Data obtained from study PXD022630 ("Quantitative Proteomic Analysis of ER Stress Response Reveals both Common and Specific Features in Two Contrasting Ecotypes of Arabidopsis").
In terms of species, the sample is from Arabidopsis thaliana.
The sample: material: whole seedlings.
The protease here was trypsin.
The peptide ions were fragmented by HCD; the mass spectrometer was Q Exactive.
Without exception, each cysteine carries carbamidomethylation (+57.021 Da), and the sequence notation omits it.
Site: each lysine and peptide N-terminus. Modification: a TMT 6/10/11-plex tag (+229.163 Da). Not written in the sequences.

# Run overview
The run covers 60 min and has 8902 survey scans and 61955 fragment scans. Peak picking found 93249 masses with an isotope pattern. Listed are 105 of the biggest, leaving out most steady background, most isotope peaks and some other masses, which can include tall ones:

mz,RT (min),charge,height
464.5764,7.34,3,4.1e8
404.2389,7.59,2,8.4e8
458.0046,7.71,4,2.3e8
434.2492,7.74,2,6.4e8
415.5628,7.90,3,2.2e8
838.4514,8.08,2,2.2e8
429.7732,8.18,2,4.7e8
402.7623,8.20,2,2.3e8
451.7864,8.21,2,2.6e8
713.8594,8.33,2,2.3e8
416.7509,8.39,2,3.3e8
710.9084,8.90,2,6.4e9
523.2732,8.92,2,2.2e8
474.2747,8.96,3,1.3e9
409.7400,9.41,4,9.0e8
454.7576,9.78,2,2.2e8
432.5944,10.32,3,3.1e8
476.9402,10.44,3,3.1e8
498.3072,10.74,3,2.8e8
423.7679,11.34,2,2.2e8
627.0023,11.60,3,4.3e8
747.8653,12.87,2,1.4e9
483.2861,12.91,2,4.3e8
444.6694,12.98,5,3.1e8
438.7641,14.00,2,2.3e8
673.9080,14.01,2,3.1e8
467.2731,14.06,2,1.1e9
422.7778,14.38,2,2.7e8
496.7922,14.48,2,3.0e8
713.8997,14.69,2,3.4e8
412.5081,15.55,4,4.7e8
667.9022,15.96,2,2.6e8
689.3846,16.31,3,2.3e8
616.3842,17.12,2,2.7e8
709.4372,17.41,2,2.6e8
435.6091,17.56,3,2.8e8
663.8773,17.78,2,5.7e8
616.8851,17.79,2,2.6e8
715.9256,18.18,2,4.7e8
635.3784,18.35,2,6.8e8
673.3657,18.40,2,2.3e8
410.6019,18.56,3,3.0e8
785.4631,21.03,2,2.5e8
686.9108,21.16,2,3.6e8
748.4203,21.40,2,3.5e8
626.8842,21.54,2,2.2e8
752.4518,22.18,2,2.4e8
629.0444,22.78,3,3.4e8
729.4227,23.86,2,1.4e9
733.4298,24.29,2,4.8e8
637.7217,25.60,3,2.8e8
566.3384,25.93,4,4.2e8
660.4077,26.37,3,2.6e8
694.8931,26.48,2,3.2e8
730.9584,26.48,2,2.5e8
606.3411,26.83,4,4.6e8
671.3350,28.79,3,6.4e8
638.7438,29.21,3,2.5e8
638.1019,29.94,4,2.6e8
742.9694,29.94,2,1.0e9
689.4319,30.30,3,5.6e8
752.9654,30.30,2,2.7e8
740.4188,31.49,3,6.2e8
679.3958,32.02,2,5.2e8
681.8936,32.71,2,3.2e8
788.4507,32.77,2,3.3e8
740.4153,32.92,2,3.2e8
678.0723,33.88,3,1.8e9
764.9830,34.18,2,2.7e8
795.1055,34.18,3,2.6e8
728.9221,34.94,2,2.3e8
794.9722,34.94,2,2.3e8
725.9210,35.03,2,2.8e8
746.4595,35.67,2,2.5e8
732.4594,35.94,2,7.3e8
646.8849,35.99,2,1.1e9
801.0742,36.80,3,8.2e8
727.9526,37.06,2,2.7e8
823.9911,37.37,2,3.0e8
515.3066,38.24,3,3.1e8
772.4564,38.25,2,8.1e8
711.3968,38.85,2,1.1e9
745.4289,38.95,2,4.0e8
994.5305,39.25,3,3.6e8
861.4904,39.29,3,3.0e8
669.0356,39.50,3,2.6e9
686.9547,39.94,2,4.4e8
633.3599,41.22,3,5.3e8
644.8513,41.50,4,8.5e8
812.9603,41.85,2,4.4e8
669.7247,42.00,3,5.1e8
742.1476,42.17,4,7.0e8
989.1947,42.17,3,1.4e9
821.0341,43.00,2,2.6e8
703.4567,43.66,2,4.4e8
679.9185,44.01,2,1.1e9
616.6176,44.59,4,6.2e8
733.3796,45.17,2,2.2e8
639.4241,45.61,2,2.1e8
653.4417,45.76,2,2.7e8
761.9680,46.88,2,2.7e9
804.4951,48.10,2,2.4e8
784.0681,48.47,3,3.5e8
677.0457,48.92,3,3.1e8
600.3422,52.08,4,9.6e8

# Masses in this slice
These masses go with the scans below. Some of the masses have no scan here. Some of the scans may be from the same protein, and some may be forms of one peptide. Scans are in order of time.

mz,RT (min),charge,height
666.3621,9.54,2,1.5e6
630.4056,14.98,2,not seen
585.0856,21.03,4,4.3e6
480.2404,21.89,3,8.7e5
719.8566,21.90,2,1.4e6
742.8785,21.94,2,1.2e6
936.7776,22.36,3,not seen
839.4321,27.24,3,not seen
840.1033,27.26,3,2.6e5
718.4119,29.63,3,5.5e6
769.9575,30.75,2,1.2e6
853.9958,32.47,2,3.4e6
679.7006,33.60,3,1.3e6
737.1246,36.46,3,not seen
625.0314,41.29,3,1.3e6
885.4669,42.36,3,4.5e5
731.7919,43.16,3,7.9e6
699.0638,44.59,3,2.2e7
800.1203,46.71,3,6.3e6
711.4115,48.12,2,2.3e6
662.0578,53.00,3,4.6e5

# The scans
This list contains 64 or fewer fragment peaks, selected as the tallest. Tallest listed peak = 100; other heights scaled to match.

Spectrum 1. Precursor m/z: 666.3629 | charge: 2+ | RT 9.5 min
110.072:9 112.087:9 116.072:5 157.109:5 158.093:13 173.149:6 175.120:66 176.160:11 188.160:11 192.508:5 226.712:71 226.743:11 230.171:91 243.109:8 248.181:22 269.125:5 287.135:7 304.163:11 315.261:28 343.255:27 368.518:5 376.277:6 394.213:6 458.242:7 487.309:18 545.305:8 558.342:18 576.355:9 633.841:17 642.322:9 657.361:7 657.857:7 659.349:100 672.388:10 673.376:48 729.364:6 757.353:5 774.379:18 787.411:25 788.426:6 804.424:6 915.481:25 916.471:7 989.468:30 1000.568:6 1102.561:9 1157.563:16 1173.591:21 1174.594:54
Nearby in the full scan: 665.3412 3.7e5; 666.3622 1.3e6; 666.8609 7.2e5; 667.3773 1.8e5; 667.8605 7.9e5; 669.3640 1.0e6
Ranking:
1. IGSAN[Deamidated]NQIER, probability 90%
Peak assignments:
110.072 9 ?
112.087 9 immonium R-NH3
116.072 5 ?
157.109 5 y1-H2O+
158.093 13 y1-NH3+
173.149 6 ?
175.120 66 y1+
176.160 11 ?
188.160 11 ?
192.508 5 ?
226.712 71 ?
226.743 11 ?
230.171 91 whole tag
243.109 8 NQ internal
248.181 22 ?
269.125 5 ?
287.135 7 y2-NH3+
304.163 11 y2+
315.261 28 a1+
343.255 27 b1+
368.518 5 ?
376.277 6 ?
394.213 6 ?
458.242 7 ?
487.309 18 b3+
545.305 8 y4+
558.342 18 b4+
576.355 9 ?
633.841 17 ?
642.322 9 y5-NH3+
657.361 7 precursor-H2O++
657.857 7 precursor-H2O++ isotope
659.349 100 y5+
672.388 10 ?
673.376 48 b5+
729.364 6 ?
757.353 5 y6-NH3+
774.379 18 y6+
787.411 25 b6+
788.426 6 b6+ isotope
804.424 6 ?
915.481 25 b7+
916.471 7 b7+ isotope
989.468 30 y9+
1000.568 6 ?
1102.561 9 ?
1157.563 16 ?
1173.591 21 ?
1174.594 54 ?

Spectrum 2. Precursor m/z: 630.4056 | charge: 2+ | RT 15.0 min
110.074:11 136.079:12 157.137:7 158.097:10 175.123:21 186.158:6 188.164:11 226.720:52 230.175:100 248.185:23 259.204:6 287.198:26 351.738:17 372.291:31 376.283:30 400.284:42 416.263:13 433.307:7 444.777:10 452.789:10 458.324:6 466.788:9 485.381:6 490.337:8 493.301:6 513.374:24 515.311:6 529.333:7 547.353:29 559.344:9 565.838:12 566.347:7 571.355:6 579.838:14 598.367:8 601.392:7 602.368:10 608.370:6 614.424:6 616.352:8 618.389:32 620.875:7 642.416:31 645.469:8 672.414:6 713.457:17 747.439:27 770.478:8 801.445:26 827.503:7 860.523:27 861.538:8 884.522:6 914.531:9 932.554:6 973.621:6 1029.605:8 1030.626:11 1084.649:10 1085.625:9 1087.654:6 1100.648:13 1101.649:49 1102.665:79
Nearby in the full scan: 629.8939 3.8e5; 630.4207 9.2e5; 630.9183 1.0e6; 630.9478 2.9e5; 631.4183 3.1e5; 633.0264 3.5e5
Ranking:
1. GIIEAGGGK, probability 99%
Peak assignments:
110.074 11 ?
136.079 12 ?
157.137 7 ?
158.097 10 ?
175.123 21 ?
186.158 6 ?
188.164 11 ?
226.720 52 ?
230.175 100 whole tag
248.185 23 ?
259.204 6 a1+
287.198 26 b1+
351.738 17 ?
372.291 31 a2+
376.283 30 y1+
400.284 42 b2+
416.263 13 ?
433.307 7 y2+
444.777 10 ?
452.789 10 ?
458.324 6 ?
466.788 9 ?
485.381 6 a3+
490.337 8 y3+
493.301 6 ?
513.374 24 b3+
515.311 6 ?
529.333 7 ?
547.353 29 y4+
559.344 9 ?
565.838 12 ?
566.347 7 ?
571.355 6 ?
579.838 14 ?
598.367 8 ?
601.392 7 ?
602.368 10 ?
608.370 6 ?
614.424 6 a4+
616.352 8 ?
618.389 32 y5+
620.875 7 ?
642.416 31 b4+
645.469 8 ?
672.414 6 ?
713.457 17 b5+
747.439 27 y6+
770.478 8 b6+
801.445 26 ?
827.503 7 b7+
860.523 27 y7+
861.538 8 y7+ isotope
884.522 6 b8+
914.531 9 ?
932.554 6 ?
973.621 6 y8+
1029.605 8 ?
1030.626 11 ?
1084.649 10 ?
1085.625 9 ?
1087.654 6 ?
1100.648 13 ?
1101.649 49 ?
1102.665 79 ?

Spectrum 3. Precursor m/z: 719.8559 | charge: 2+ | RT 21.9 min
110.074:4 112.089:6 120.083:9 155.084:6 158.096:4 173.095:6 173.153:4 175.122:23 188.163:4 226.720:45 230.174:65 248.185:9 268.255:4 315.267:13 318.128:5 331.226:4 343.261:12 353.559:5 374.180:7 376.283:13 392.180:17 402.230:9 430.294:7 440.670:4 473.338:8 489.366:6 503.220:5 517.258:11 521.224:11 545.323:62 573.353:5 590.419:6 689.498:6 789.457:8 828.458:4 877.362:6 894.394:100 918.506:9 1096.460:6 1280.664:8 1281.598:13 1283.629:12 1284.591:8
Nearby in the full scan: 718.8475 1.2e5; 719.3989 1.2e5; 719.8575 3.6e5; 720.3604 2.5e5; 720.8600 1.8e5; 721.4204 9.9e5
Ranking:
1. ISDPFEEGCR, probability 99%
Peak assignments:
110.074 4 ?
112.089 6 immonium R-NH3
120.083 9 immonium F
155.084 6 ?
158.096 4 y1-NH3+
173.095 6 ?
173.153 4 ?
175.122 23 y1+
188.163 4 ?
226.720 45 ?
230.174 65 whole tag
248.185 9 ?
268.255 4 ?
315.267 13 a1+
318.128 5 y2-NH3+
331.226 4 ?
343.261 12 b1+
353.559 5 ?
374.180 7 PFE internal
376.283 13 ?
392.180 17 y3+
402.230 9 ?
430.294 7 b2+
440.670 4 ?
473.338 8 ?
489.366 6 ?
503.220 5 y4-H2O+
517.258 11 ?
521.224 11 y4+
545.323 62 b3+
573.353 5 ?
590.419 6 ?
689.498 6 ?
789.457 8 b5+
828.458 4 ?
877.362 6 y7-NH3+
894.394 100 y7+
918.506 9 b6+
1096.460 6 y9+
1280.664 8 ?
1281.598 13 ?
1283.629 12 ?
1284.591 8 ?

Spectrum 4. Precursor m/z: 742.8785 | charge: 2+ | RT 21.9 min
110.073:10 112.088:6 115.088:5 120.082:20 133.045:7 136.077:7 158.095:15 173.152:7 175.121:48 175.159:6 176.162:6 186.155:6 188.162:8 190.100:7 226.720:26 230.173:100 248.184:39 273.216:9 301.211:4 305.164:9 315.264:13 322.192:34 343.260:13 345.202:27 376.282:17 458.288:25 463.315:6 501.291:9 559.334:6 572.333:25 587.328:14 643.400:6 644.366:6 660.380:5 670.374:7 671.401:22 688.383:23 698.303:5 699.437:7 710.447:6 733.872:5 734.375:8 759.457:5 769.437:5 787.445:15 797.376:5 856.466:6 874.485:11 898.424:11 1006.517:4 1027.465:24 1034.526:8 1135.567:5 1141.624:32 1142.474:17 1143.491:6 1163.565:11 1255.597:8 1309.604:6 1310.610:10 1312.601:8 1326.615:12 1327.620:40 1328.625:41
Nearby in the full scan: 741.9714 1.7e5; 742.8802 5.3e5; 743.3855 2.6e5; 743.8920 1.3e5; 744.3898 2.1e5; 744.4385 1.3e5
Ranking:
1. LDETVSCEFR, probability 99%
Peak assignments:
110.073 10 ?
112.088 6 immonium R-NH3
115.088 5 ?
120.082 20 immonium F
133.045 7 immonium C(cam)
136.077 7 ?
158.095 15 y1-NH3+
173.152 7 ?
175.121 48 y1+
175.159 6 ?
176.162 6 ?
186.155 6 ?
188.162 8 ?
190.100 7 ?
226.720 26 ?
230.173 100 whole tag
248.184 39 ?
273.216 9 ?
301.211 4 ?
305.164 9 y2-NH3+
315.264 13 a1+
322.192 34 y2+
343.260 13 b1+
345.202 27 ?
376.282 17 ?
458.288 25 b2+
463.315 6 ?
501.291 9 ?
559.334 6 a3+
572.333 25 ?
587.328 14 b3+
643.400 6 ?
644.366 6 ?
660.380 5 a4+
670.374 7 b4-H2O+
671.401 22 ?
688.383 23 b4+
698.303 5 y5+
699.437 7 ?
710.447 6 ?
733.872 5 precursor-H2O++
734.375 8 precursor-H2O++ isotope
759.457 5 a5+
769.437 5 b5-H2O+
787.445 15 b5+
797.376 5 y6+
856.466 6 b6-H2O+
874.485 11 b6+
898.424 11 y7+
1006.517 4 a7+
1027.465 24 y8+
1034.526 8 b7+
1135.567 5 a8+
1141.624 32 ?
1142.474 17 ?
1143.491 6 ?
1163.565 11 b8+
1255.597 8 ?
1309.604 6 ?
1310.610 10 ?
1312.601 8 ?
1326.615 12 ?
1327.620 40 ?
1328.625 41 ?

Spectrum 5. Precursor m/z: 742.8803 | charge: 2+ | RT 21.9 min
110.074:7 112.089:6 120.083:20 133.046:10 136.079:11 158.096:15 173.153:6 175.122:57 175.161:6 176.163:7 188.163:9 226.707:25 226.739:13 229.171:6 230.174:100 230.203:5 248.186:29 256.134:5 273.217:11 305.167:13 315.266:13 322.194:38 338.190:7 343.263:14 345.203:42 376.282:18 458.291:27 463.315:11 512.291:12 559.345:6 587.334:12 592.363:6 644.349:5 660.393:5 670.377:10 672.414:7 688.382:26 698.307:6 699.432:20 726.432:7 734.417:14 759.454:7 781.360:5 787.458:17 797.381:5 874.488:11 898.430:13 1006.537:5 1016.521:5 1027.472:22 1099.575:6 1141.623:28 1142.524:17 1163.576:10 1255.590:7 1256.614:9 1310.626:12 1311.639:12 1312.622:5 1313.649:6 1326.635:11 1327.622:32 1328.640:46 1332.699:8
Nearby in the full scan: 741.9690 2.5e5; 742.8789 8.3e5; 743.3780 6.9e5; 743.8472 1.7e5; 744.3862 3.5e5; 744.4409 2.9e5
The same precursor as scan 4 and at about the same time. Recurring here: scan 4's b6+, b8+, y1+, y2+, y5+, y6+, y7+ and y8+.
Ranking:
1. LDETVSCEFR, probability 99%
Peak assignments:
110.074 7 ?
112.089 6 immonium R-NH3
120.083 20 immonium F
133.046 10 immonium C(cam)
136.079 11 ?
158.096 15 y1-NH3+
173.153 6 ?
175.122 57 y1+
175.161 6 ?
176.163 7 ?
188.163 9 ?
226.707 25 ?
226.739 13 ?
229.171 6 ?
230.174 100 whole tag
230.203 5 ?
248.186 29 ?
256.134 5 ?
273.217 11 ?
305.167 13 y2-NH3+
315.266 13 a1+
322.194 38 y2+
338.190 7 ?
343.263 14 b1+
345.203 42 ?
376.282 18 ?
458.291 27 b2+
463.315 11 ?
512.291 12 ?
559.345 6 a3+
587.334 12 b3+
592.363 6 ?
644.349 5 ?
660.393 5 a4+
670.377 10 b4-H2O+
672.414 7 ?
688.382 26 b4+
698.307 6 y5+
699.432 20 ?
726.432 7 ?
734.417 14 ?
759.454 7 a5+
781.360 5 ?
787.458 17 b5+
797.381 5 y6+
874.488 11 b6+
898.430 13 y7+
1006.537 5 ?
1016.521 5 b7-H2O+
1027.472 22 y8+
1099.575 6 ?
1141.623 28 ?
1142.524 17 ?
1163.576 10 b8+
1255.590 7 ?
1256.614 9 ?
1310.626 12 b9+
1311.639 12 b9+ isotope
1312.622 5 b9+ 2nd isotope
1313.649 6 ?
1326.635 11 ?
1327.622 32 ?
1328.640 46 ?
1332.699 8 ?

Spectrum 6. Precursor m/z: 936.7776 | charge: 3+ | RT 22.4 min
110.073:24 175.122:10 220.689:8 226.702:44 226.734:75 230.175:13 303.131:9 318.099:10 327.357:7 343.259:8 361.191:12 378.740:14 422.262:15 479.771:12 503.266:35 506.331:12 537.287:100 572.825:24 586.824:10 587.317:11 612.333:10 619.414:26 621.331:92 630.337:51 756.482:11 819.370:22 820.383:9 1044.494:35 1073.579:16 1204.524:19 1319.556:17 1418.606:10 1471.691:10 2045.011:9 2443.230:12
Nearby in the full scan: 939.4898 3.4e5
Ranking:
1. IYLHSDDVSMVDCPQGSGDAAGER, probability 99%
Peak assignments:
110.073 24 immonium H
175.122 10 y1+
220.689 8 ?
226.702 44 ?
226.734 75 ?
230.175 13 whole tag
303.131 9 ?
318.099 10 SDD internal
327.357 7 ?
343.259 8 b1+
361.191 12 y3+
378.740 14 b4++
422.262 15 b5++
479.771 12 b6++
503.266 35 y5+
506.331 12 b2+
537.287 100 b7++
572.825 24 ?
586.824 10 b8++
587.317 11 b8++ isotope
612.333 10 ?
619.414 26 b3+
621.331 92 b9-H2O++
630.337 51 b9++
756.482 11 b4+
819.370 22 y9+
820.383 9 y9+ isotope
1044.494 35 y11+
1073.579 16 b7+
1204.524 19 y12+
1319.556 17 y13+
1418.606 10 y14+
1471.691 10 ?
2045.011 9 ?
2443.230 12 ?

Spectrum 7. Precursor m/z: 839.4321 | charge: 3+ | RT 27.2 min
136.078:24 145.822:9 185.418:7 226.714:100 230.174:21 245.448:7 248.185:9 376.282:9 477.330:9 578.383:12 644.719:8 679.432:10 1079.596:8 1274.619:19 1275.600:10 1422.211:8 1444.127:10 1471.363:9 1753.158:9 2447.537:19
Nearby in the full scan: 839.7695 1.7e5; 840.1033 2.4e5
Ranking:
1. IIEESDNEDYPMATTTTK, probability 90%
Peak assignments:
136.078 24 immonium Y
145.822 9 ?
185.418 7 ?
226.714 100 ?
230.174 21 whole tag
245.448 7 ?
248.185 9 ?
376.282 9 y1+
477.330 9 y2+
578.383 12 y3+
644.719 8 ?
679.432 10 y4+
1079.596 8 ?
1274.619 19 b9+
1275.600 10 ?
1422.211 8 ?
1444.127 10 ?
1471.363 9 ?
1753.158 9 ?
2447.537 19 ?

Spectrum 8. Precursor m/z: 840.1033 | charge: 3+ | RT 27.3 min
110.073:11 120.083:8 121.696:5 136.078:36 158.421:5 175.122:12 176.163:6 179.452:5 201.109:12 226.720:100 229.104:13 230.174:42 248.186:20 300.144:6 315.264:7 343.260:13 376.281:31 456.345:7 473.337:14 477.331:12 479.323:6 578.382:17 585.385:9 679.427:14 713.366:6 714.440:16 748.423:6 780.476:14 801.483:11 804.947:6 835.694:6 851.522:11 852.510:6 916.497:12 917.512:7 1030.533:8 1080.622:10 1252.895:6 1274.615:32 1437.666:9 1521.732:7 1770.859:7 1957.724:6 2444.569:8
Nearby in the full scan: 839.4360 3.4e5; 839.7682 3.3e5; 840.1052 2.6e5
Ranking:
1. IIEESDNEDYPMATTTTK via the M+2 peak, probability 99%
Peak assignments:
110.073 11 ?
120.083 8 ?
121.696 5 ?
136.078 36 immonium Y
158.421 5 ?
175.122 12 ?
176.163 6 ?
179.452 5 ?
201.109 12 PM-CO internal
226.720 100 ?
229.104 13 PM internal
230.174 42 whole tag
248.186 20 ?
300.144 6 PMA internal
315.264 7 a1+
343.260 13 b1+
376.281 31 y1+
456.345 7 b2+
473.337 14 ?
477.331 12 y2+
479.323 6 ?
578.382 17 y3+
585.385 9 b3+
679.427 14 y4+
713.366 6 ?
714.440 16 b4+
748.423 6 ?
780.476 14 y5+
801.483 11 b5+
804.947 6 ?
835.694 6 ?
851.522 11 y6+
852.510 6 ?
916.497 12 b6+
917.512 7 b6+ isotope
1030.533 8 b7+
1080.622 10 ?
1252.895 6 ?
1274.615 32 b9+
1437.666 9 b10+
1521.732 7 ?
1770.859 7 ?
1957.724 6 ?
2444.569 8 ?

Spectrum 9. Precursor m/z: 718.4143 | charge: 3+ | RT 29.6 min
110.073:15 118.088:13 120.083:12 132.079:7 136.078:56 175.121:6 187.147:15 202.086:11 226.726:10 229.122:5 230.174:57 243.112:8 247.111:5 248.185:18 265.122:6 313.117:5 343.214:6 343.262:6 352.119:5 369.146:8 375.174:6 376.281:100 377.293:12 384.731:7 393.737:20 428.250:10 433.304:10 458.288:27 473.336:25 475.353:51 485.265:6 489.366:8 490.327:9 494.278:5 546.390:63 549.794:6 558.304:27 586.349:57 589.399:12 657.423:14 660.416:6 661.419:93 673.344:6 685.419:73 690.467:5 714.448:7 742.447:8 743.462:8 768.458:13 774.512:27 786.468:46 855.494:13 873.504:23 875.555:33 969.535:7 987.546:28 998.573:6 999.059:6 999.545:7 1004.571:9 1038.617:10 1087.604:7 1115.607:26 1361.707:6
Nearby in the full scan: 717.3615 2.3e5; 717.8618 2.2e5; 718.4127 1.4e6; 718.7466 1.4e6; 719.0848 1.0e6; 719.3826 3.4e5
Ranking:
1. LDQVTSNQYTIDAVK, probability 99%
Peak assignments:
110.073 15 ?
118.088 13 ?
120.083 12 ?
132.079 7 ?
136.078 56 immonium Y
175.121 6 ?
187.147 15 ?
202.086 11 SN internal
226.726 10 ?
229.122 5 ID internal
230.174 57 whole tag
243.112 8 NQ internal
247.111 5 YT-H2O internal
248.185 18 ?
265.122 6 YT internal
313.117 5 ?
343.214 6 ?
343.262 6 b1+
352.119 5 ?
369.146 8 ?
375.174 6 ?
376.281 100 y1+
377.293 12 ?
384.731 7 ?
393.737 20 ?
428.250 10 ?
433.304 10 ?
458.288 27 b2+
473.336 25 ?
475.353 51 y2+
485.265 6 ?
489.366 8 ?
490.327 9 ?
494.278 5 ?
546.390 63 y3+
549.794 6 ?
558.304 27 ?
586.349 57 b3+
589.399 12 ?
657.423 14 a4+
660.416 6 ?
661.419 93 y4+
673.344 6 ?
685.419 73 b4+
690.467 5 ?
714.448 7 ?
742.447 8 ?
743.462 8 ?
768.458 13 b5-H2O+
774.512 27 y5+
786.468 46 b5+
855.494 13 b6-H2O+
873.504 23 b6+
875.555 33 y6+
969.535 7 b7-H2O+
987.546 28 b7+
998.573 6 ?
999.059 6 ?
999.545 7 ?
1004.571 9 ?
1038.617 10 y7+
1087.604 7 a8+
1115.607 26 b8+
1361.707 6 b10-H2O+

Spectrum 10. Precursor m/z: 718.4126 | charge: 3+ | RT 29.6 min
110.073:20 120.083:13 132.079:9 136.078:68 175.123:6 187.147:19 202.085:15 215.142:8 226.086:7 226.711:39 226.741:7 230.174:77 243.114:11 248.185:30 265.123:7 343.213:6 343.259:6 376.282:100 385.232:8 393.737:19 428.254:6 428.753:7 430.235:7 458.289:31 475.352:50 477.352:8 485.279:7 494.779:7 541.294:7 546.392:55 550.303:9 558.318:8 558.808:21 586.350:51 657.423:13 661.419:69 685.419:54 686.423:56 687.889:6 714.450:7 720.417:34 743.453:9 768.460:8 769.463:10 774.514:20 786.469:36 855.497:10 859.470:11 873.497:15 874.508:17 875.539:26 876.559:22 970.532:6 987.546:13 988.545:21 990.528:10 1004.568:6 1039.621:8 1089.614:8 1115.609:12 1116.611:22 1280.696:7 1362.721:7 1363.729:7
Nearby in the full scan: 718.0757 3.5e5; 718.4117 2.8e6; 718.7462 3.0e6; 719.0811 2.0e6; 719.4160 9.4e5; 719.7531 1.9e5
The same precursor as scan 9 and at about the same time. The peaks in common include scan 9's b5+, b6+, b7+, b8+, y1+, y2+, y3+ and y4+.
Ranking:
1. LDQVTSNQYTIDAVK, probability 99%
Peak assignments:
110.073 20 ?
120.083 13 ?
132.079 9 ?
136.078 68 immonium Y
175.123 6 ?
187.147 19 TI-CO internal
202.085 15 SN internal
215.142 8 TI internal
226.086 7 ?
226.711 39 ?
226.741 7 ?
230.174 77 whole tag
243.114 11 NQ internal
248.185 30 ?
265.123 7 YT internal
343.213 6 ?
343.259 6 b1+
376.282 100 y1+
385.232 8 ?
393.737 19 ?
428.254 6 ?
428.753 7 ?
430.235 7 ?
458.289 31 b2+
475.352 50 y2+
477.352 8 ?
485.279 7 ?
494.779 7 ?
541.294 7 ?
546.392 55 y3+
550.303 9 ?
558.318 8 ?
558.808 21 ?
586.350 51 b3+
657.423 13 a4+
661.419 69 y4+
685.419 54 b4+
686.423 56 ?
687.889 6 ?
714.450 7 ?
720.417 34 ?
743.453 9 ?
768.460 8 b5-H2O+
769.463 10 ?
774.514 20 ?
786.469 36 b5+
855.497 10 b6-H2O+
859.470 11 ?
873.497 15 b6+
874.508 17 ?
875.539 26 ?
876.559 22 ?
970.532 6 ?
987.546 13 b7+
988.545 21 ?
990.528 10 ?
1004.568 6 ?
1039.621 8 ?
1089.614 8 ?
1115.609 12 b8+
1116.611 22 ?
1280.696 7 ?
1362.721 7 ?
1363.729 7 ?

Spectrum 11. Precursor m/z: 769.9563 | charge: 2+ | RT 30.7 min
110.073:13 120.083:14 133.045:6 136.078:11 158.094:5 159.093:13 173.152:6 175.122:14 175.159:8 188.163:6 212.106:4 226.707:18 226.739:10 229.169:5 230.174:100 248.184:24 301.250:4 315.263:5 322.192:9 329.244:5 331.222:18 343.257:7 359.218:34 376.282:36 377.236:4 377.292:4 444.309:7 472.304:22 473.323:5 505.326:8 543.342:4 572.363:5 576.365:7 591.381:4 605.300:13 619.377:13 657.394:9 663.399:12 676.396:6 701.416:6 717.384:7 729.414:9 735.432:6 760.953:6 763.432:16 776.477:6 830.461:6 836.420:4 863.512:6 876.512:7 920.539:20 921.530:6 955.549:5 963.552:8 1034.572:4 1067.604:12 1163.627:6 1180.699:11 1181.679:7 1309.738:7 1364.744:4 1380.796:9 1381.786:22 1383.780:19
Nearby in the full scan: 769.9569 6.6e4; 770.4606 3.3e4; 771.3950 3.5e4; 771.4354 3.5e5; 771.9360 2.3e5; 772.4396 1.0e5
Ranking:
1. ELFGSLSAEK, probability 99%
Peak assignments:
110.073 13 ?
120.083 14 immonium F
133.045 6 ?
136.078 11 ?
158.094 5 ?
159.093 13 ?
173.152 6 ?
175.122 14 ?
175.159 8 ?
188.163 6 ?
212.106 4 ?
226.707 18 ?
226.739 10 ?
229.169 5 ?
230.174 100 whole tag
248.184 24 ?
301.250 4 ?
315.263 5 ?
322.192 9 ?
329.244 5 ?
331.222 18 a1+
343.257 7 ?
359.218 34 b1+
376.282 36 y1+
377.236 4 ?
377.292 4 y1+ isotope
444.309 7 a2+
472.304 22 b2+
473.323 5 ?
505.326 8 y2+
543.342 4 ?
572.363 5 ?
576.365 7 y3+
591.381 4 a3+
605.300 13 ?
619.377 13 b3+
657.394 9 ?
663.399 12 y4+
676.396 6 b4+
701.416 6 ?
717.384 7 ?
729.414 9 ?
735.432 6 a5+
760.953 6 precursor-H2O++
763.432 16 b5+
776.477 6 y5+
830.461 6 ?
836.420 4 ?
863.512 6 y6+
876.512 7 b6+
920.539 20 y7+
921.530 6 y7+ isotope
955.549 5 ?
963.552 8 b7+
1034.572 4 ?
1067.604 12 y8+
1163.627 6 b9+
1180.699 11 y9+
1181.679 7 ?
1309.738 7 ?
1364.744 4 ?
1380.796 9 ?
1381.786 22 ?
1383.780 19 ?

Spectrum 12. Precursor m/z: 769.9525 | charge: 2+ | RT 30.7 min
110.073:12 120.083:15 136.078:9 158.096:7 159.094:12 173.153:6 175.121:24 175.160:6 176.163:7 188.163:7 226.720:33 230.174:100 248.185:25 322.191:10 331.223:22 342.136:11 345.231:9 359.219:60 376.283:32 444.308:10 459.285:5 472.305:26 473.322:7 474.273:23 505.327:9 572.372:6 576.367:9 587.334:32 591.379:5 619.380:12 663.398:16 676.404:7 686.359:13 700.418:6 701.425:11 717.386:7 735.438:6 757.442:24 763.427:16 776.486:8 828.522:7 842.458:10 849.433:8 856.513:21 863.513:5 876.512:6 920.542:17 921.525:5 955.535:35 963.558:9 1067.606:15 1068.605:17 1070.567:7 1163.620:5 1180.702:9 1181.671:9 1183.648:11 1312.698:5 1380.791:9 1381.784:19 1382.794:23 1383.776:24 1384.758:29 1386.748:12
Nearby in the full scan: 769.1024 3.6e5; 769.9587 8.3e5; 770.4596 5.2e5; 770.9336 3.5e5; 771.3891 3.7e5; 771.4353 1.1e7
Same precursor as scan 11 and at about the same time. Recurring here: that scan's y2+, y3+, y4+, y5+, y6+, y7+, y8+ and y9+.
Ranking:
1. ELFGSLSAEK, probability 99%
Peak assignments:
110.073 12 ?
120.083 15 immonium F
136.078 9 ?
158.096 7 ?
159.094 12 ?
173.153 6 ?
175.121 24 ?
175.160 6 ?
176.163 7 ?
188.163 7 ?
226.720 33 ?
230.174 100 whole tag
248.185 25 ?
322.191 10 ?
331.223 22 a1+
342.136 11 ?
345.231 9 ?
359.219 60 b1+
376.283 32 y1+
444.308 10 a2+
459.285 5 ?
472.305 26 b2+
473.322 7 ?
474.273 23 ?
505.327 9 y2+
572.372 6 ?
576.367 9 y3+
587.334 32 ?
591.379 5 a3+
619.380 12 b3+
663.398 16 y4+
676.404 7 b4+
686.359 13 ?
700.418 6 ?
701.425 11 ?
717.386 7 ?
735.438 6 a5+
757.442 24 ?
763.427 16 b5+
776.486 8 y5+
828.522 7 ?
842.458 10 ?
849.433 8 ?
856.513 21 ?
863.513 5 y6+
876.512 6 b6+
920.542 17 y7+
921.525 5 ?
955.535 35 ?
963.558 9 b7+
1067.606 15 y8+
1068.605 17 y8+ isotope
1070.567 7 ?
1163.620 5 b9+
1180.702 9 y9+
1181.671 9 ?
1183.648 11 ?
1312.698 5 ?
1380.791 9 ?
1381.784 19 ?
1382.794 23 ?
1383.776 24 ?
1384.758 29 ?
1386.748 12 ?

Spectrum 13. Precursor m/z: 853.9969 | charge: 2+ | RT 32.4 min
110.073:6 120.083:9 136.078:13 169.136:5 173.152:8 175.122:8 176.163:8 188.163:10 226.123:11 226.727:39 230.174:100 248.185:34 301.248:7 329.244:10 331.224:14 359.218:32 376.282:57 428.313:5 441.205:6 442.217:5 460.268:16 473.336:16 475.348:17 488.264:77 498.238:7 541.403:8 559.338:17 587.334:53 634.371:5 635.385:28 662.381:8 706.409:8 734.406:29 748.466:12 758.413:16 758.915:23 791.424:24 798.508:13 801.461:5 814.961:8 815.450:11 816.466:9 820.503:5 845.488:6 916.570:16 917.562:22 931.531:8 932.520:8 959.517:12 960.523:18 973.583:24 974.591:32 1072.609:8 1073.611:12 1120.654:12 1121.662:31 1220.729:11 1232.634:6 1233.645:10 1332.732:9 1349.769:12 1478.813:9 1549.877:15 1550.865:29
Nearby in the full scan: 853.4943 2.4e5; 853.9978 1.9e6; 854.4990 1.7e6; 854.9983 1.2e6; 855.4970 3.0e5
Ranking:
1. EEVFGPALCVK, probability 99%
Peak assignments:
110.073 6 ?
120.083 9 immonium F
136.078 13 ?
169.136 5 ?
173.152 8 ?
175.122 8 ?
176.163 8 ?
188.163 10 ?
226.123 11 GPA internal
226.727 39 ?
230.174 100 whole tag
248.185 34 ?
301.248 7 ?
329.244 10 ?
331.224 14 a1+
359.218 32 b1+
376.282 57 y1+
428.313 5 ?
441.205 6 ?
442.217 5 PALC internal
460.268 16 a2+
473.336 16 ?
475.348 17 y2+
488.264 77 b2+
498.238 7 ?
541.403 8 ?
559.338 17 a3+
587.334 53 b3+
634.371 5 ?
635.385 28 y3+
662.381 8 ?
706.409 8 a4+
734.406 29 b4+
748.466 12 y4+
758.413 16 ?
758.915 23 ?
791.424 24 b5+
798.508 13 ?
801.461 5 ?
814.961 8 ?
815.450 11 ?
816.466 9 ?
820.503 5 ?
845.488 6 precursor-NH3++
916.570 16 y6+
917.562 22 ?
931.531 8 a7+
932.520 8 a7+ isotope
959.517 12 b7+
960.523 18 ?
973.583 24 y7+
974.591 32 ?
1072.609 8 b8+
1073.611 12 ?
1120.654 12 y8+
1121.662 31 ?
1220.729 11 ?
1232.634 6 b9+
1233.645 10 ?
1332.732 9 ?
1349.769 12 ?
1478.813 9 ?
1549.877 15 ?
1550.865 29 ?

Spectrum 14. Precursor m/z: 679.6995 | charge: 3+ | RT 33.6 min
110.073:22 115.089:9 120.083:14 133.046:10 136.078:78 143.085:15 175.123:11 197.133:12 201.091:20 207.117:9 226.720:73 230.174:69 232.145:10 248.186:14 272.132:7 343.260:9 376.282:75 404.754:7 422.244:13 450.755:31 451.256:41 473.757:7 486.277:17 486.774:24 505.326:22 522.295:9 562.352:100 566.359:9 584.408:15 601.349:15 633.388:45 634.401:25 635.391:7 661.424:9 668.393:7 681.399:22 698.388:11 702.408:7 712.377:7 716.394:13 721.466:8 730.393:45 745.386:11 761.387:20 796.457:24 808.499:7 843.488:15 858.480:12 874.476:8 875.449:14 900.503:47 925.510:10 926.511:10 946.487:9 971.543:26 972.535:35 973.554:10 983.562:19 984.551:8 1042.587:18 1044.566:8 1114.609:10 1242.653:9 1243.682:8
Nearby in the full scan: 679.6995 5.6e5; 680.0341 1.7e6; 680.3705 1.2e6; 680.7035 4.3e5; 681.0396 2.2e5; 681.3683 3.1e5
Ranking: unidentified

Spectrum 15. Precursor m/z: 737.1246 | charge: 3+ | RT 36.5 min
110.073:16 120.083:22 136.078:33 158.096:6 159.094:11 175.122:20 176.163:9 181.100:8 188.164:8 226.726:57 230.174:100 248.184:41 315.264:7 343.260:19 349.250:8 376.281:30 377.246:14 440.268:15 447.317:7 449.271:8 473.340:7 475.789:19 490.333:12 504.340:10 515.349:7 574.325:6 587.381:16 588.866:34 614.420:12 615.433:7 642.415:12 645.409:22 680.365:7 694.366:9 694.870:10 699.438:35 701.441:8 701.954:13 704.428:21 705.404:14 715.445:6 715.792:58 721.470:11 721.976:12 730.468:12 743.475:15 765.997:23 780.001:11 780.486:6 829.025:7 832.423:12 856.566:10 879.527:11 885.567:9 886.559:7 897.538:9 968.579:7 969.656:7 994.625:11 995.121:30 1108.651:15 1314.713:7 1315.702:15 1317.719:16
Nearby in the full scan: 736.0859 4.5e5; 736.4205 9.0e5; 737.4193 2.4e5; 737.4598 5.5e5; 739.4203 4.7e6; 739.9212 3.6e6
Ranking:
1. FIVDKDLLGVM[Oxidation]QK, probability 99%
Peak assignments:
110.073 16 ?
120.083 22 immonium F
136.078 33 ?
158.096 6 ?
159.094 11 ?
175.122 20 ?
176.163 9 ?
181.100 8 ?
188.164 8 ?
226.726 57 ?
230.174 100 whole tag
248.184 41 ?
315.264 7 ?
343.260 19 ?
349.250 8 a1+
376.281 30 y1+
377.246 14 b1+
440.268 15 ?
447.317 7 ?
449.271 8 ?
473.340 7 ?
475.789 19 ?
490.333 12 b2+
504.340 10 y2+
515.349 7 ?
574.325 6 ?
587.381 16 y3-CH4SO+
588.866 34 b6++
614.420 12 ?
615.433 7 ?
642.415 12 ?
645.409 22 b7++
680.365 7 ?
694.366 9 ?
694.870 10 ?
699.438 35 ?
701.441 8 ?
701.954 13 b8++
704.428 21 b4+
705.404 14 ?
715.445 6 ?
715.792 58 precursor-CH4SO+++
721.470 11 ?
721.976 12 ?
730.468 12 b9++
743.475 15 y5-CH4SO+
765.997 23 ?
780.001 11 b10++
780.486 6 ?
829.025 7 ?
832.423 12 ?
856.566 10 y6-CH4SO+
879.527 11 ?
885.567 9 ?
886.559 7 ?
897.538 9 ?
968.579 7 ?
969.656 7 y7-CH4SO+
994.625 11 ?
995.121 30 ?
1108.651 15 ?
1314.713 7 ?
1315.702 15 ?
1317.719 16 ?

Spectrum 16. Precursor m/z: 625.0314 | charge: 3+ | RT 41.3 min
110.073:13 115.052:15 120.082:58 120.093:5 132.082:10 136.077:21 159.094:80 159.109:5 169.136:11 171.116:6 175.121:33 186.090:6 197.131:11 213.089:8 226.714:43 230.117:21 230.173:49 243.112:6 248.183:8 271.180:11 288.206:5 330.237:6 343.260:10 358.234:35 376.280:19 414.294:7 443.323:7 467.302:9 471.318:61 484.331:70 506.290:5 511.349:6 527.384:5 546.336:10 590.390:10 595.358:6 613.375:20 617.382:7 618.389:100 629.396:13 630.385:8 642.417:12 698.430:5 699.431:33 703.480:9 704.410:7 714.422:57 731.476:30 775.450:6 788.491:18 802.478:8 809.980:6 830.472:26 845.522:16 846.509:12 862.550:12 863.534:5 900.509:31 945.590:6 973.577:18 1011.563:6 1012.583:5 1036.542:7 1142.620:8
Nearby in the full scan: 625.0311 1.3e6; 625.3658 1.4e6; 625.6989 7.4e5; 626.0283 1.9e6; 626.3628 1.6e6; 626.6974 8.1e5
Ranking:
1. QLFIGGQWTEPVLR, probability 99%
Peak assignments:
110.073 13 ?
115.052 15 GG internal
120.082 58 immonium F
120.093 5 ?
132.082 10 ?
136.077 21 ?
159.094 80 immonium W
159.109 5 ?
169.136 11 PV-CO internal
171.116 6 IG internal
175.121 33 y1+
186.090 6 GQ internal
197.131 11 PV internal
213.089 8 ?
226.714 43 ?
230.117 21 ?
230.173 49 whole tag
243.112 6 GGQ internal
248.183 8 ?
271.180 11 y2-NH3+
288.206 5 y2+
330.237 6 a1+
343.260 10 ?
358.234 35 b1+
376.280 19 ?
414.294 7 ?
443.323 7 a2+
467.302 9 y4-NH3+
471.318 61 b2+
484.331 70 y4+
506.290 5 ?
511.349 6 ?
527.384 5 ?
546.336 10 ?
590.390 10 a3+
595.358 6 y5-H2O+
613.375 20 y5+
617.382 7 ?
618.389 100 b3+
629.396 13 ?
630.385 8 ?
642.417 12 ?
698.430 5 ?
699.431 33 ?
703.480 9 a4+
704.410 7 ?
714.422 57 y6+
731.476 30 b4+
775.450 6 ?
788.491 18 b5+
802.478 8 ?
809.980 6 ?
830.472 26 ?
845.522 16 b6+
846.509 12 ?
862.550 12 ?
863.534 5 ?
900.509 31 y7+
945.590 6 a7+
973.577 18 b7+
1011.563 6 ?
1012.583 5 ?
1036.542 7 ?
1142.620 8 y10+

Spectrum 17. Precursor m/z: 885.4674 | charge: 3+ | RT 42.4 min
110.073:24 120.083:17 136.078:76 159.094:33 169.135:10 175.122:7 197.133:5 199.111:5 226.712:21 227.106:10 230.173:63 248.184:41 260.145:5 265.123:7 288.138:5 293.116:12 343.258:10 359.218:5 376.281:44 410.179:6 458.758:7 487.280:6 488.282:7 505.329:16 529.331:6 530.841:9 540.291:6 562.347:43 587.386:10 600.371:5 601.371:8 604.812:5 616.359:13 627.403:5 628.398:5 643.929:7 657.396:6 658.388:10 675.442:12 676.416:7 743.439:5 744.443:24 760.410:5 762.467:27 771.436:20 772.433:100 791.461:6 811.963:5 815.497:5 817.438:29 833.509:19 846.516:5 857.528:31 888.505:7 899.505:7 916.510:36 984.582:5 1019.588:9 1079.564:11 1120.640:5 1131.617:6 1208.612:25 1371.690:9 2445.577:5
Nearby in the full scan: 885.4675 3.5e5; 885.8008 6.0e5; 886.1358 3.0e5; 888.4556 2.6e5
Ranking:
1. LASDGSGVYEYYTWASLGEK, probability 99%
Peak assignments:
110.073 24 ?
120.083 17 ?
136.078 76 immonium Y
159.094 33 immonium W
169.135 10 ?
175.122 7 ?
197.133 5 ?
199.111 5 ?
226.712 21 ?
227.106 10 ?
230.173 63 whole tag
248.184 41 ?
260.145 5 TW-CO internal
265.123 7 YT internal
288.138 5 TW internal
293.116 12 YE internal
343.258 10 b1+
359.218 5 ?
376.281 44 y1+
410.179 6 ?
458.758 7 ?
487.280 6 ?
488.282 7 ?
505.329 16 y2+
529.331 6 ?
530.841 9 ?
540.291 6 ?
562.347 43 y3+
587.386 10 ?
600.371 5 ?
601.371 8 ?
604.812 5 ?
616.359 13 b4+
627.403 5 ?
628.398 5 ?
643.929 7 ?
657.396 6 ?
658.388 10 ?
675.442 12 y4+
676.416 7 ?
743.439 5 ?
744.443 24 y5-H2O+
760.410 5 b6+
762.467 27 y5+
771.436 20 ?
772.433 100 ?
791.461 6 ?
811.963 5 ?
815.497 5 y6-H2O+
817.438 29 b7+
833.509 19 y6+
846.516 5 ?
857.528 31 ?
888.505 7 a8+
899.505 7 ?
916.510 36 b8+
984.582 5 ?
1019.588 9 y7+
1079.564 11 b9+
1120.640 5 y8+
1131.617 6 ?
1208.612 25 b10+
1371.690 9 b11+
2445.577 5 ?

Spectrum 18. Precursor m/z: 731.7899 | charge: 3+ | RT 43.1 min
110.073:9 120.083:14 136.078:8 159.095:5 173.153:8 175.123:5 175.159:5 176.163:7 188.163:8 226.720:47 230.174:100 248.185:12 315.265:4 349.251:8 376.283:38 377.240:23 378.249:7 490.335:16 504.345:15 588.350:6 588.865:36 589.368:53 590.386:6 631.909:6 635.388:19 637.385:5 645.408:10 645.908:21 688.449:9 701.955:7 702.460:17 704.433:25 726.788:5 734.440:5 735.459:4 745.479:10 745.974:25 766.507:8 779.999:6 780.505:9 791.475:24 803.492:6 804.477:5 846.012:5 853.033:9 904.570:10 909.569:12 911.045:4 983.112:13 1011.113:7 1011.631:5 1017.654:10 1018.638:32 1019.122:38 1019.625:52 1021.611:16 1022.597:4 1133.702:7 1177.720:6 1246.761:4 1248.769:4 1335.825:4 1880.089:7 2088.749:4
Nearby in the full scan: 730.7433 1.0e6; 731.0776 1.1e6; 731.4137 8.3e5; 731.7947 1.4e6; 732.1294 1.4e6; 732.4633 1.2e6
Compared with scan 15, the neutral mass is about 16.00 Da lighter. Shared peaks include scan 15's b2+, b4+, b6++, b7++, b8++, b10++, y1+ and y2+.
Ranking:
1. FIVDKDLLGVMQK, probability 99%
Peak assignments:
110.073 9 ?
120.083 14 immonium F
136.078 8 ?
159.095 5 ?
173.153 8 ?
175.123 5 ?
175.159 5 ?
176.163 7 ?
188.163 8 ?
226.720 47 ?
230.174 100 whole tag
248.185 12 ?
315.265 4 ?
349.251 8 a1+
376.283 38 y1+
377.240 23 b1+
378.249 7 b1+ isotope
490.335 16 b2+
504.345 15 y2+
588.350 6 ?
588.865 36 b6++
589.368 53 b6++ isotope
590.386 6 ?
631.909 6 ?
635.388 19 y3+
637.385 5 ?
645.408 10 b7++
645.908 21 ?
688.449 9 ?
701.955 7 b8++
702.460 17 ?
704.433 25 b4+
726.788 5 ?
734.440 5 ?
735.459 4 ?
745.479 10 y9++
745.974 25 ?
766.507 8 ?
779.999 6 b10++
780.505 9 b10++ isotope
791.475 24 y5+
803.492 6 ?
804.477 5 ?
846.012 5 ?
853.033 9 ?
904.570 10 y6+
909.569 12 ?
911.045 4 ?
983.112 13 ?
1011.113 7 ?
1011.631 5 ?
1017.654 10 y7+
1018.638 32 ?
1019.122 38 ?
1019.625 52 ?
1021.611 16 ?
1022.597 4 ?
1133.702 7 ?
1177.720 6 ?
1246.761 4 ?
1248.769 4 ?
1335.825 4 ?
1880.089 7 ?
2088.749 4 ?

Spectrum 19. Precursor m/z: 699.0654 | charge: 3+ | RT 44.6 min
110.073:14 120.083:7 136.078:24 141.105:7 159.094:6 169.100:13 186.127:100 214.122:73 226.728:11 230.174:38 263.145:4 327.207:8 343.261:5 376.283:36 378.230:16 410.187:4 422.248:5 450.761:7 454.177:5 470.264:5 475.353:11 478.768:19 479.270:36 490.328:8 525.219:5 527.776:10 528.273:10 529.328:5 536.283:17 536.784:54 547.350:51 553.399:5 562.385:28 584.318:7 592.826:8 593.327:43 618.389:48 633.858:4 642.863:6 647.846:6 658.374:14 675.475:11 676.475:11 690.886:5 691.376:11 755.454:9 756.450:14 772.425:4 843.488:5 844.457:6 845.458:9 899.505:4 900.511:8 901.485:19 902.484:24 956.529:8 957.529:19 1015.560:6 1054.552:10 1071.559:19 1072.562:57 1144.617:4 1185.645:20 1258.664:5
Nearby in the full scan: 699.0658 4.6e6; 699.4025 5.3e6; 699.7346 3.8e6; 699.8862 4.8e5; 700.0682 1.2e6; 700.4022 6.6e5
Ranking:
1. ELGEWGLENYLSVK, probability 90%
Peak assignments:
110.073 14 ?
120.083 7 ?
136.078 24 immonium Y
141.105 7 ?
159.094 6 immonium W
169.100 13 ?
186.127 100 ?
214.122 73 ?
226.728 11 ?
230.174 38 whole tag
263.145 4 ?
327.207 8 ?
343.261 5 ?
376.283 36 y1+
378.230 16 ?
410.187 4 ?
422.248 5 ?
450.761 7 ?
454.177 5 ?
470.264 5 ?
475.353 11 y2+
478.768 19 ?
479.270 36 ?
490.328 8 ?
525.219 5 ?
527.776 10 ?
528.273 10 ?
529.328 5 b3+
536.283 17 ?
536.784 54 ?
547.350 51 ?
553.399 5 ?
562.385 28 y3+
584.318 7 ?
592.826 8 ?
593.327 43 ?
618.389 48 ?
633.858 4 ?
642.863 6 ?
647.846 6 ?
658.374 14 b4+
675.475 11 y4+
676.475 11 ?
690.886 5 ?
691.376 11 ?
755.454 9 ?
756.450 14 ?
772.425 4 ?
843.488 5 ?
844.457 6 b5+
845.458 9 ?
899.505 4 ?
900.511 8 ?
901.485 19 b6+
902.484 24 ?
956.529 8 ?
957.529 19 ?
1015.560 6 ?
1054.552 10 ?
1071.559 19 ?
1072.562 57 ?
1144.617 4 ?
1185.645 20 ?
1258.664 5 ?

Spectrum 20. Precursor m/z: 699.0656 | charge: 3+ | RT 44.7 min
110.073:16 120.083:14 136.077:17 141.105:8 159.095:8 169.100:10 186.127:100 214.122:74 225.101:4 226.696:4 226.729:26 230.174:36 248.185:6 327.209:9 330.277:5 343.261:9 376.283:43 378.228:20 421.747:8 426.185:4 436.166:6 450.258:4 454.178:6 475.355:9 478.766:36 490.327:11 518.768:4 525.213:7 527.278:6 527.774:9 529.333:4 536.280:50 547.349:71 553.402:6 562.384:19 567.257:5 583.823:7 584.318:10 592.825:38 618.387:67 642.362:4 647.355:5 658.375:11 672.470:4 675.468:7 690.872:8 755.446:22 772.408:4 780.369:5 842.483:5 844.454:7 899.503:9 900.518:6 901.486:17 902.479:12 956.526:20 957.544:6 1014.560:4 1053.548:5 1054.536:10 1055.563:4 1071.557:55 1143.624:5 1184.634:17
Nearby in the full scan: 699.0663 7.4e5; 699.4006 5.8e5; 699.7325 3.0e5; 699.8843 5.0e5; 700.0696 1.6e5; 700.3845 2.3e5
The same precursor as scan 19 and at about the same time. Shared peaks include that scan's b3+, b4+, b5+, b6+, y1+, y2+, y3+ and y4+.
Ranking:
1. ELGEWGLENYLSVK, probability 90%
Peak assignments:
110.073 16 ?
120.083 14 ?
136.077 17 immonium Y
141.105 8 ?
159.095 8 immonium W
169.100 10 ?
186.127 100 ?
214.122 74 ?
225.101 4 ?
226.696 4 ?
226.729 26 ?
230.174 36 whole tag
248.185 6 ?
327.209 9 ?
330.277 5 ?
343.261 9 ?
376.283 43 y1+
378.228 20 ?
421.747 8 ?
426.185 4 ?
436.166 6 ?
450.258 4 ?
454.178 6 ?
475.355 9 y2+
478.766 36 ?
490.327 11 ?
518.768 4 ?
525.213 7 ?
527.278 6 ?
527.774 9 ?
529.333 4 b3+
536.280 50 ?
547.349 71 ?
553.402 6 ?
562.384 19 y3+
567.257 5 ?
583.823 7 ?
584.318 10 ?
592.825 38 ?
618.387 67 ?
642.362 4 ?
647.355 5 ?
658.375 11 b4+
672.470 4 ?
675.468 7 y4+
690.872 8 ?
755.446 22 ?
772.408 4 ?
780.369 5 ?
842.483 5 ?
844.454 7 b5+
899.503 9 ?
900.518 6 ?
901.486 17 b6+
902.479 12 b6+ isotope
956.526 20 ?
957.544 6 ?
1014.560 4 b7+
1053.548 5 ?
1054.536 10 ?
1055.563 4 ?
1071.557 55 ?
1143.624 5 b8+
1184.634 17 ?

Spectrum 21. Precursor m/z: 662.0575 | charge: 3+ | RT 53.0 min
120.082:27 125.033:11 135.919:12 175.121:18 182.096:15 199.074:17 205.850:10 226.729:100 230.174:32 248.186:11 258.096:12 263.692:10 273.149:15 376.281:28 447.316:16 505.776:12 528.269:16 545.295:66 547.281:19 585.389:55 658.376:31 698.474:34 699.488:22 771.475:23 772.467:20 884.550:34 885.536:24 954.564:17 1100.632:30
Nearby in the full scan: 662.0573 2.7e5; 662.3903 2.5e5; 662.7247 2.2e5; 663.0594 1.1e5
Ranking:
1. IIEIADSELLIPCIR, probability 99%
Peak assignments:
120.082 27 ?
125.033 11 ?
135.919 12 ?
175.121 18 y1+
182.096 15 ?
199.074 17 ?
205.850 10 ?
226.729 100 ?
230.174 32 whole tag
248.186 11 ?
258.096 12 PC internal
263.692 10 ?
273.149 15 y4++
376.281 28 ?
447.316 16 ?
505.776 12 ?
528.269 16 y4-NH3+
545.295 66 y4+
547.281 19 ?
585.389 55 b3+
658.376 31 y5+
698.474 34 b4+
699.488 22 b4+ isotope
771.475 23 y6+
772.467 20 y6+ isotope
884.550 34 b6+
885.536 24 ?
954.564 17 ?
1100.632 30 b8+

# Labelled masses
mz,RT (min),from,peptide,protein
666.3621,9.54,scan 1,IGSAN[Deamidated]NQIER,hypothetical protein (A0A7G2EWY5)
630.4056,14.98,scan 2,GIIEAGGGK,ARO2
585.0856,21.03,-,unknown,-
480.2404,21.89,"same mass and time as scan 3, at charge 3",ISDPFEEGCR,ALDH10A9
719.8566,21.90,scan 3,ISDPFEEGCR,ALDH10A9
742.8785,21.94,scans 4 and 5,LDETVSCEFR,UGT72B3 (or a close relative)
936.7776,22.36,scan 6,IYLHSDDVSMVDCPQGSGDAAGER,hypothetical protein (A0A7G2EWY5)
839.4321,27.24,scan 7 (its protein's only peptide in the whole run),IIEESDNEDYPMATTTTK,non-specific serine/threonine protein kinase (A0A178UFE5) (rests on one peptide)
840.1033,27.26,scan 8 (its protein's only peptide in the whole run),IIEESDNEDYPMATTTTK via the M+2 peak,non-specific serine/threonine protein kinase (A0A178UFE5) (rests on one peptide)
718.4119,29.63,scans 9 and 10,LDQVTSNQYTIDAVK,hypothetical protein (A0A7G2EWY5)
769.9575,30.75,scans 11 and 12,ELFGSLSAEK,UGT72B3
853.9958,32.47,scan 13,EEVFGPALCVK,ALDH10A9
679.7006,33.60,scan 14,unknown,-
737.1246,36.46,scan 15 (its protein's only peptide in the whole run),FIVDKDLLGVM[Oxidation]QK,aspartate carbamoyltransferase (A0A178VJE3) (rests on one peptide)
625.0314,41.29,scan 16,QLFIGGQWTEPVLR,ALDH10A9
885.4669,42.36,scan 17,LASDGSGVYEYYTWASLGEK,hypothetical protein (A0A7G2EWY5)
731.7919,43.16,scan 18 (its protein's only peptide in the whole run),FIVDKDLLGVMQK,aspartate carbamoyltransferase (A0A178VJE3) (rests on one peptide)
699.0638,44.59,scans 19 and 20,ELGEWGLENYLSVK,ALDH10A9
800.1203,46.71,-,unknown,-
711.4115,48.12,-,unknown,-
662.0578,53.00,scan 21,IIEIADSELLIPCIR,ARO2

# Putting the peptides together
- Scans 1, 6, 9, 10 and 17: 4 peptides of hypothetical protein (AT9943_LOCUS14298, A0A7G2EWY5). These scans cover residues 278-301, 402-416, 742-761 and 1034-1043 of its 1230 residues.
- Scans 2 and 21: 2 peptides of Armadillo repeat only 2 (ARO2, Q9FKW5). These scans cover residues 490-504 and 560-568 of its 651 residues.
- Scans 3, 13, 16, 19 and 20: 4 peptides of Aminoaldehyde dehydrogenase ALDH10A9, peroxisomal (ALDH10A9, Q9STS1). These scans cover residues 9-22, 323-332, 392-402 and 470-483 of its 503 residues.
- Scans 4, 5, 11 and 12: 2 peptides of UDP-glycosyltransferase 72B3 (UGT72B3, Q9LNI1). These scans cover residues 99-108 and 154-163 of its 481 residues. 1 of the peptides could also come from a close relative.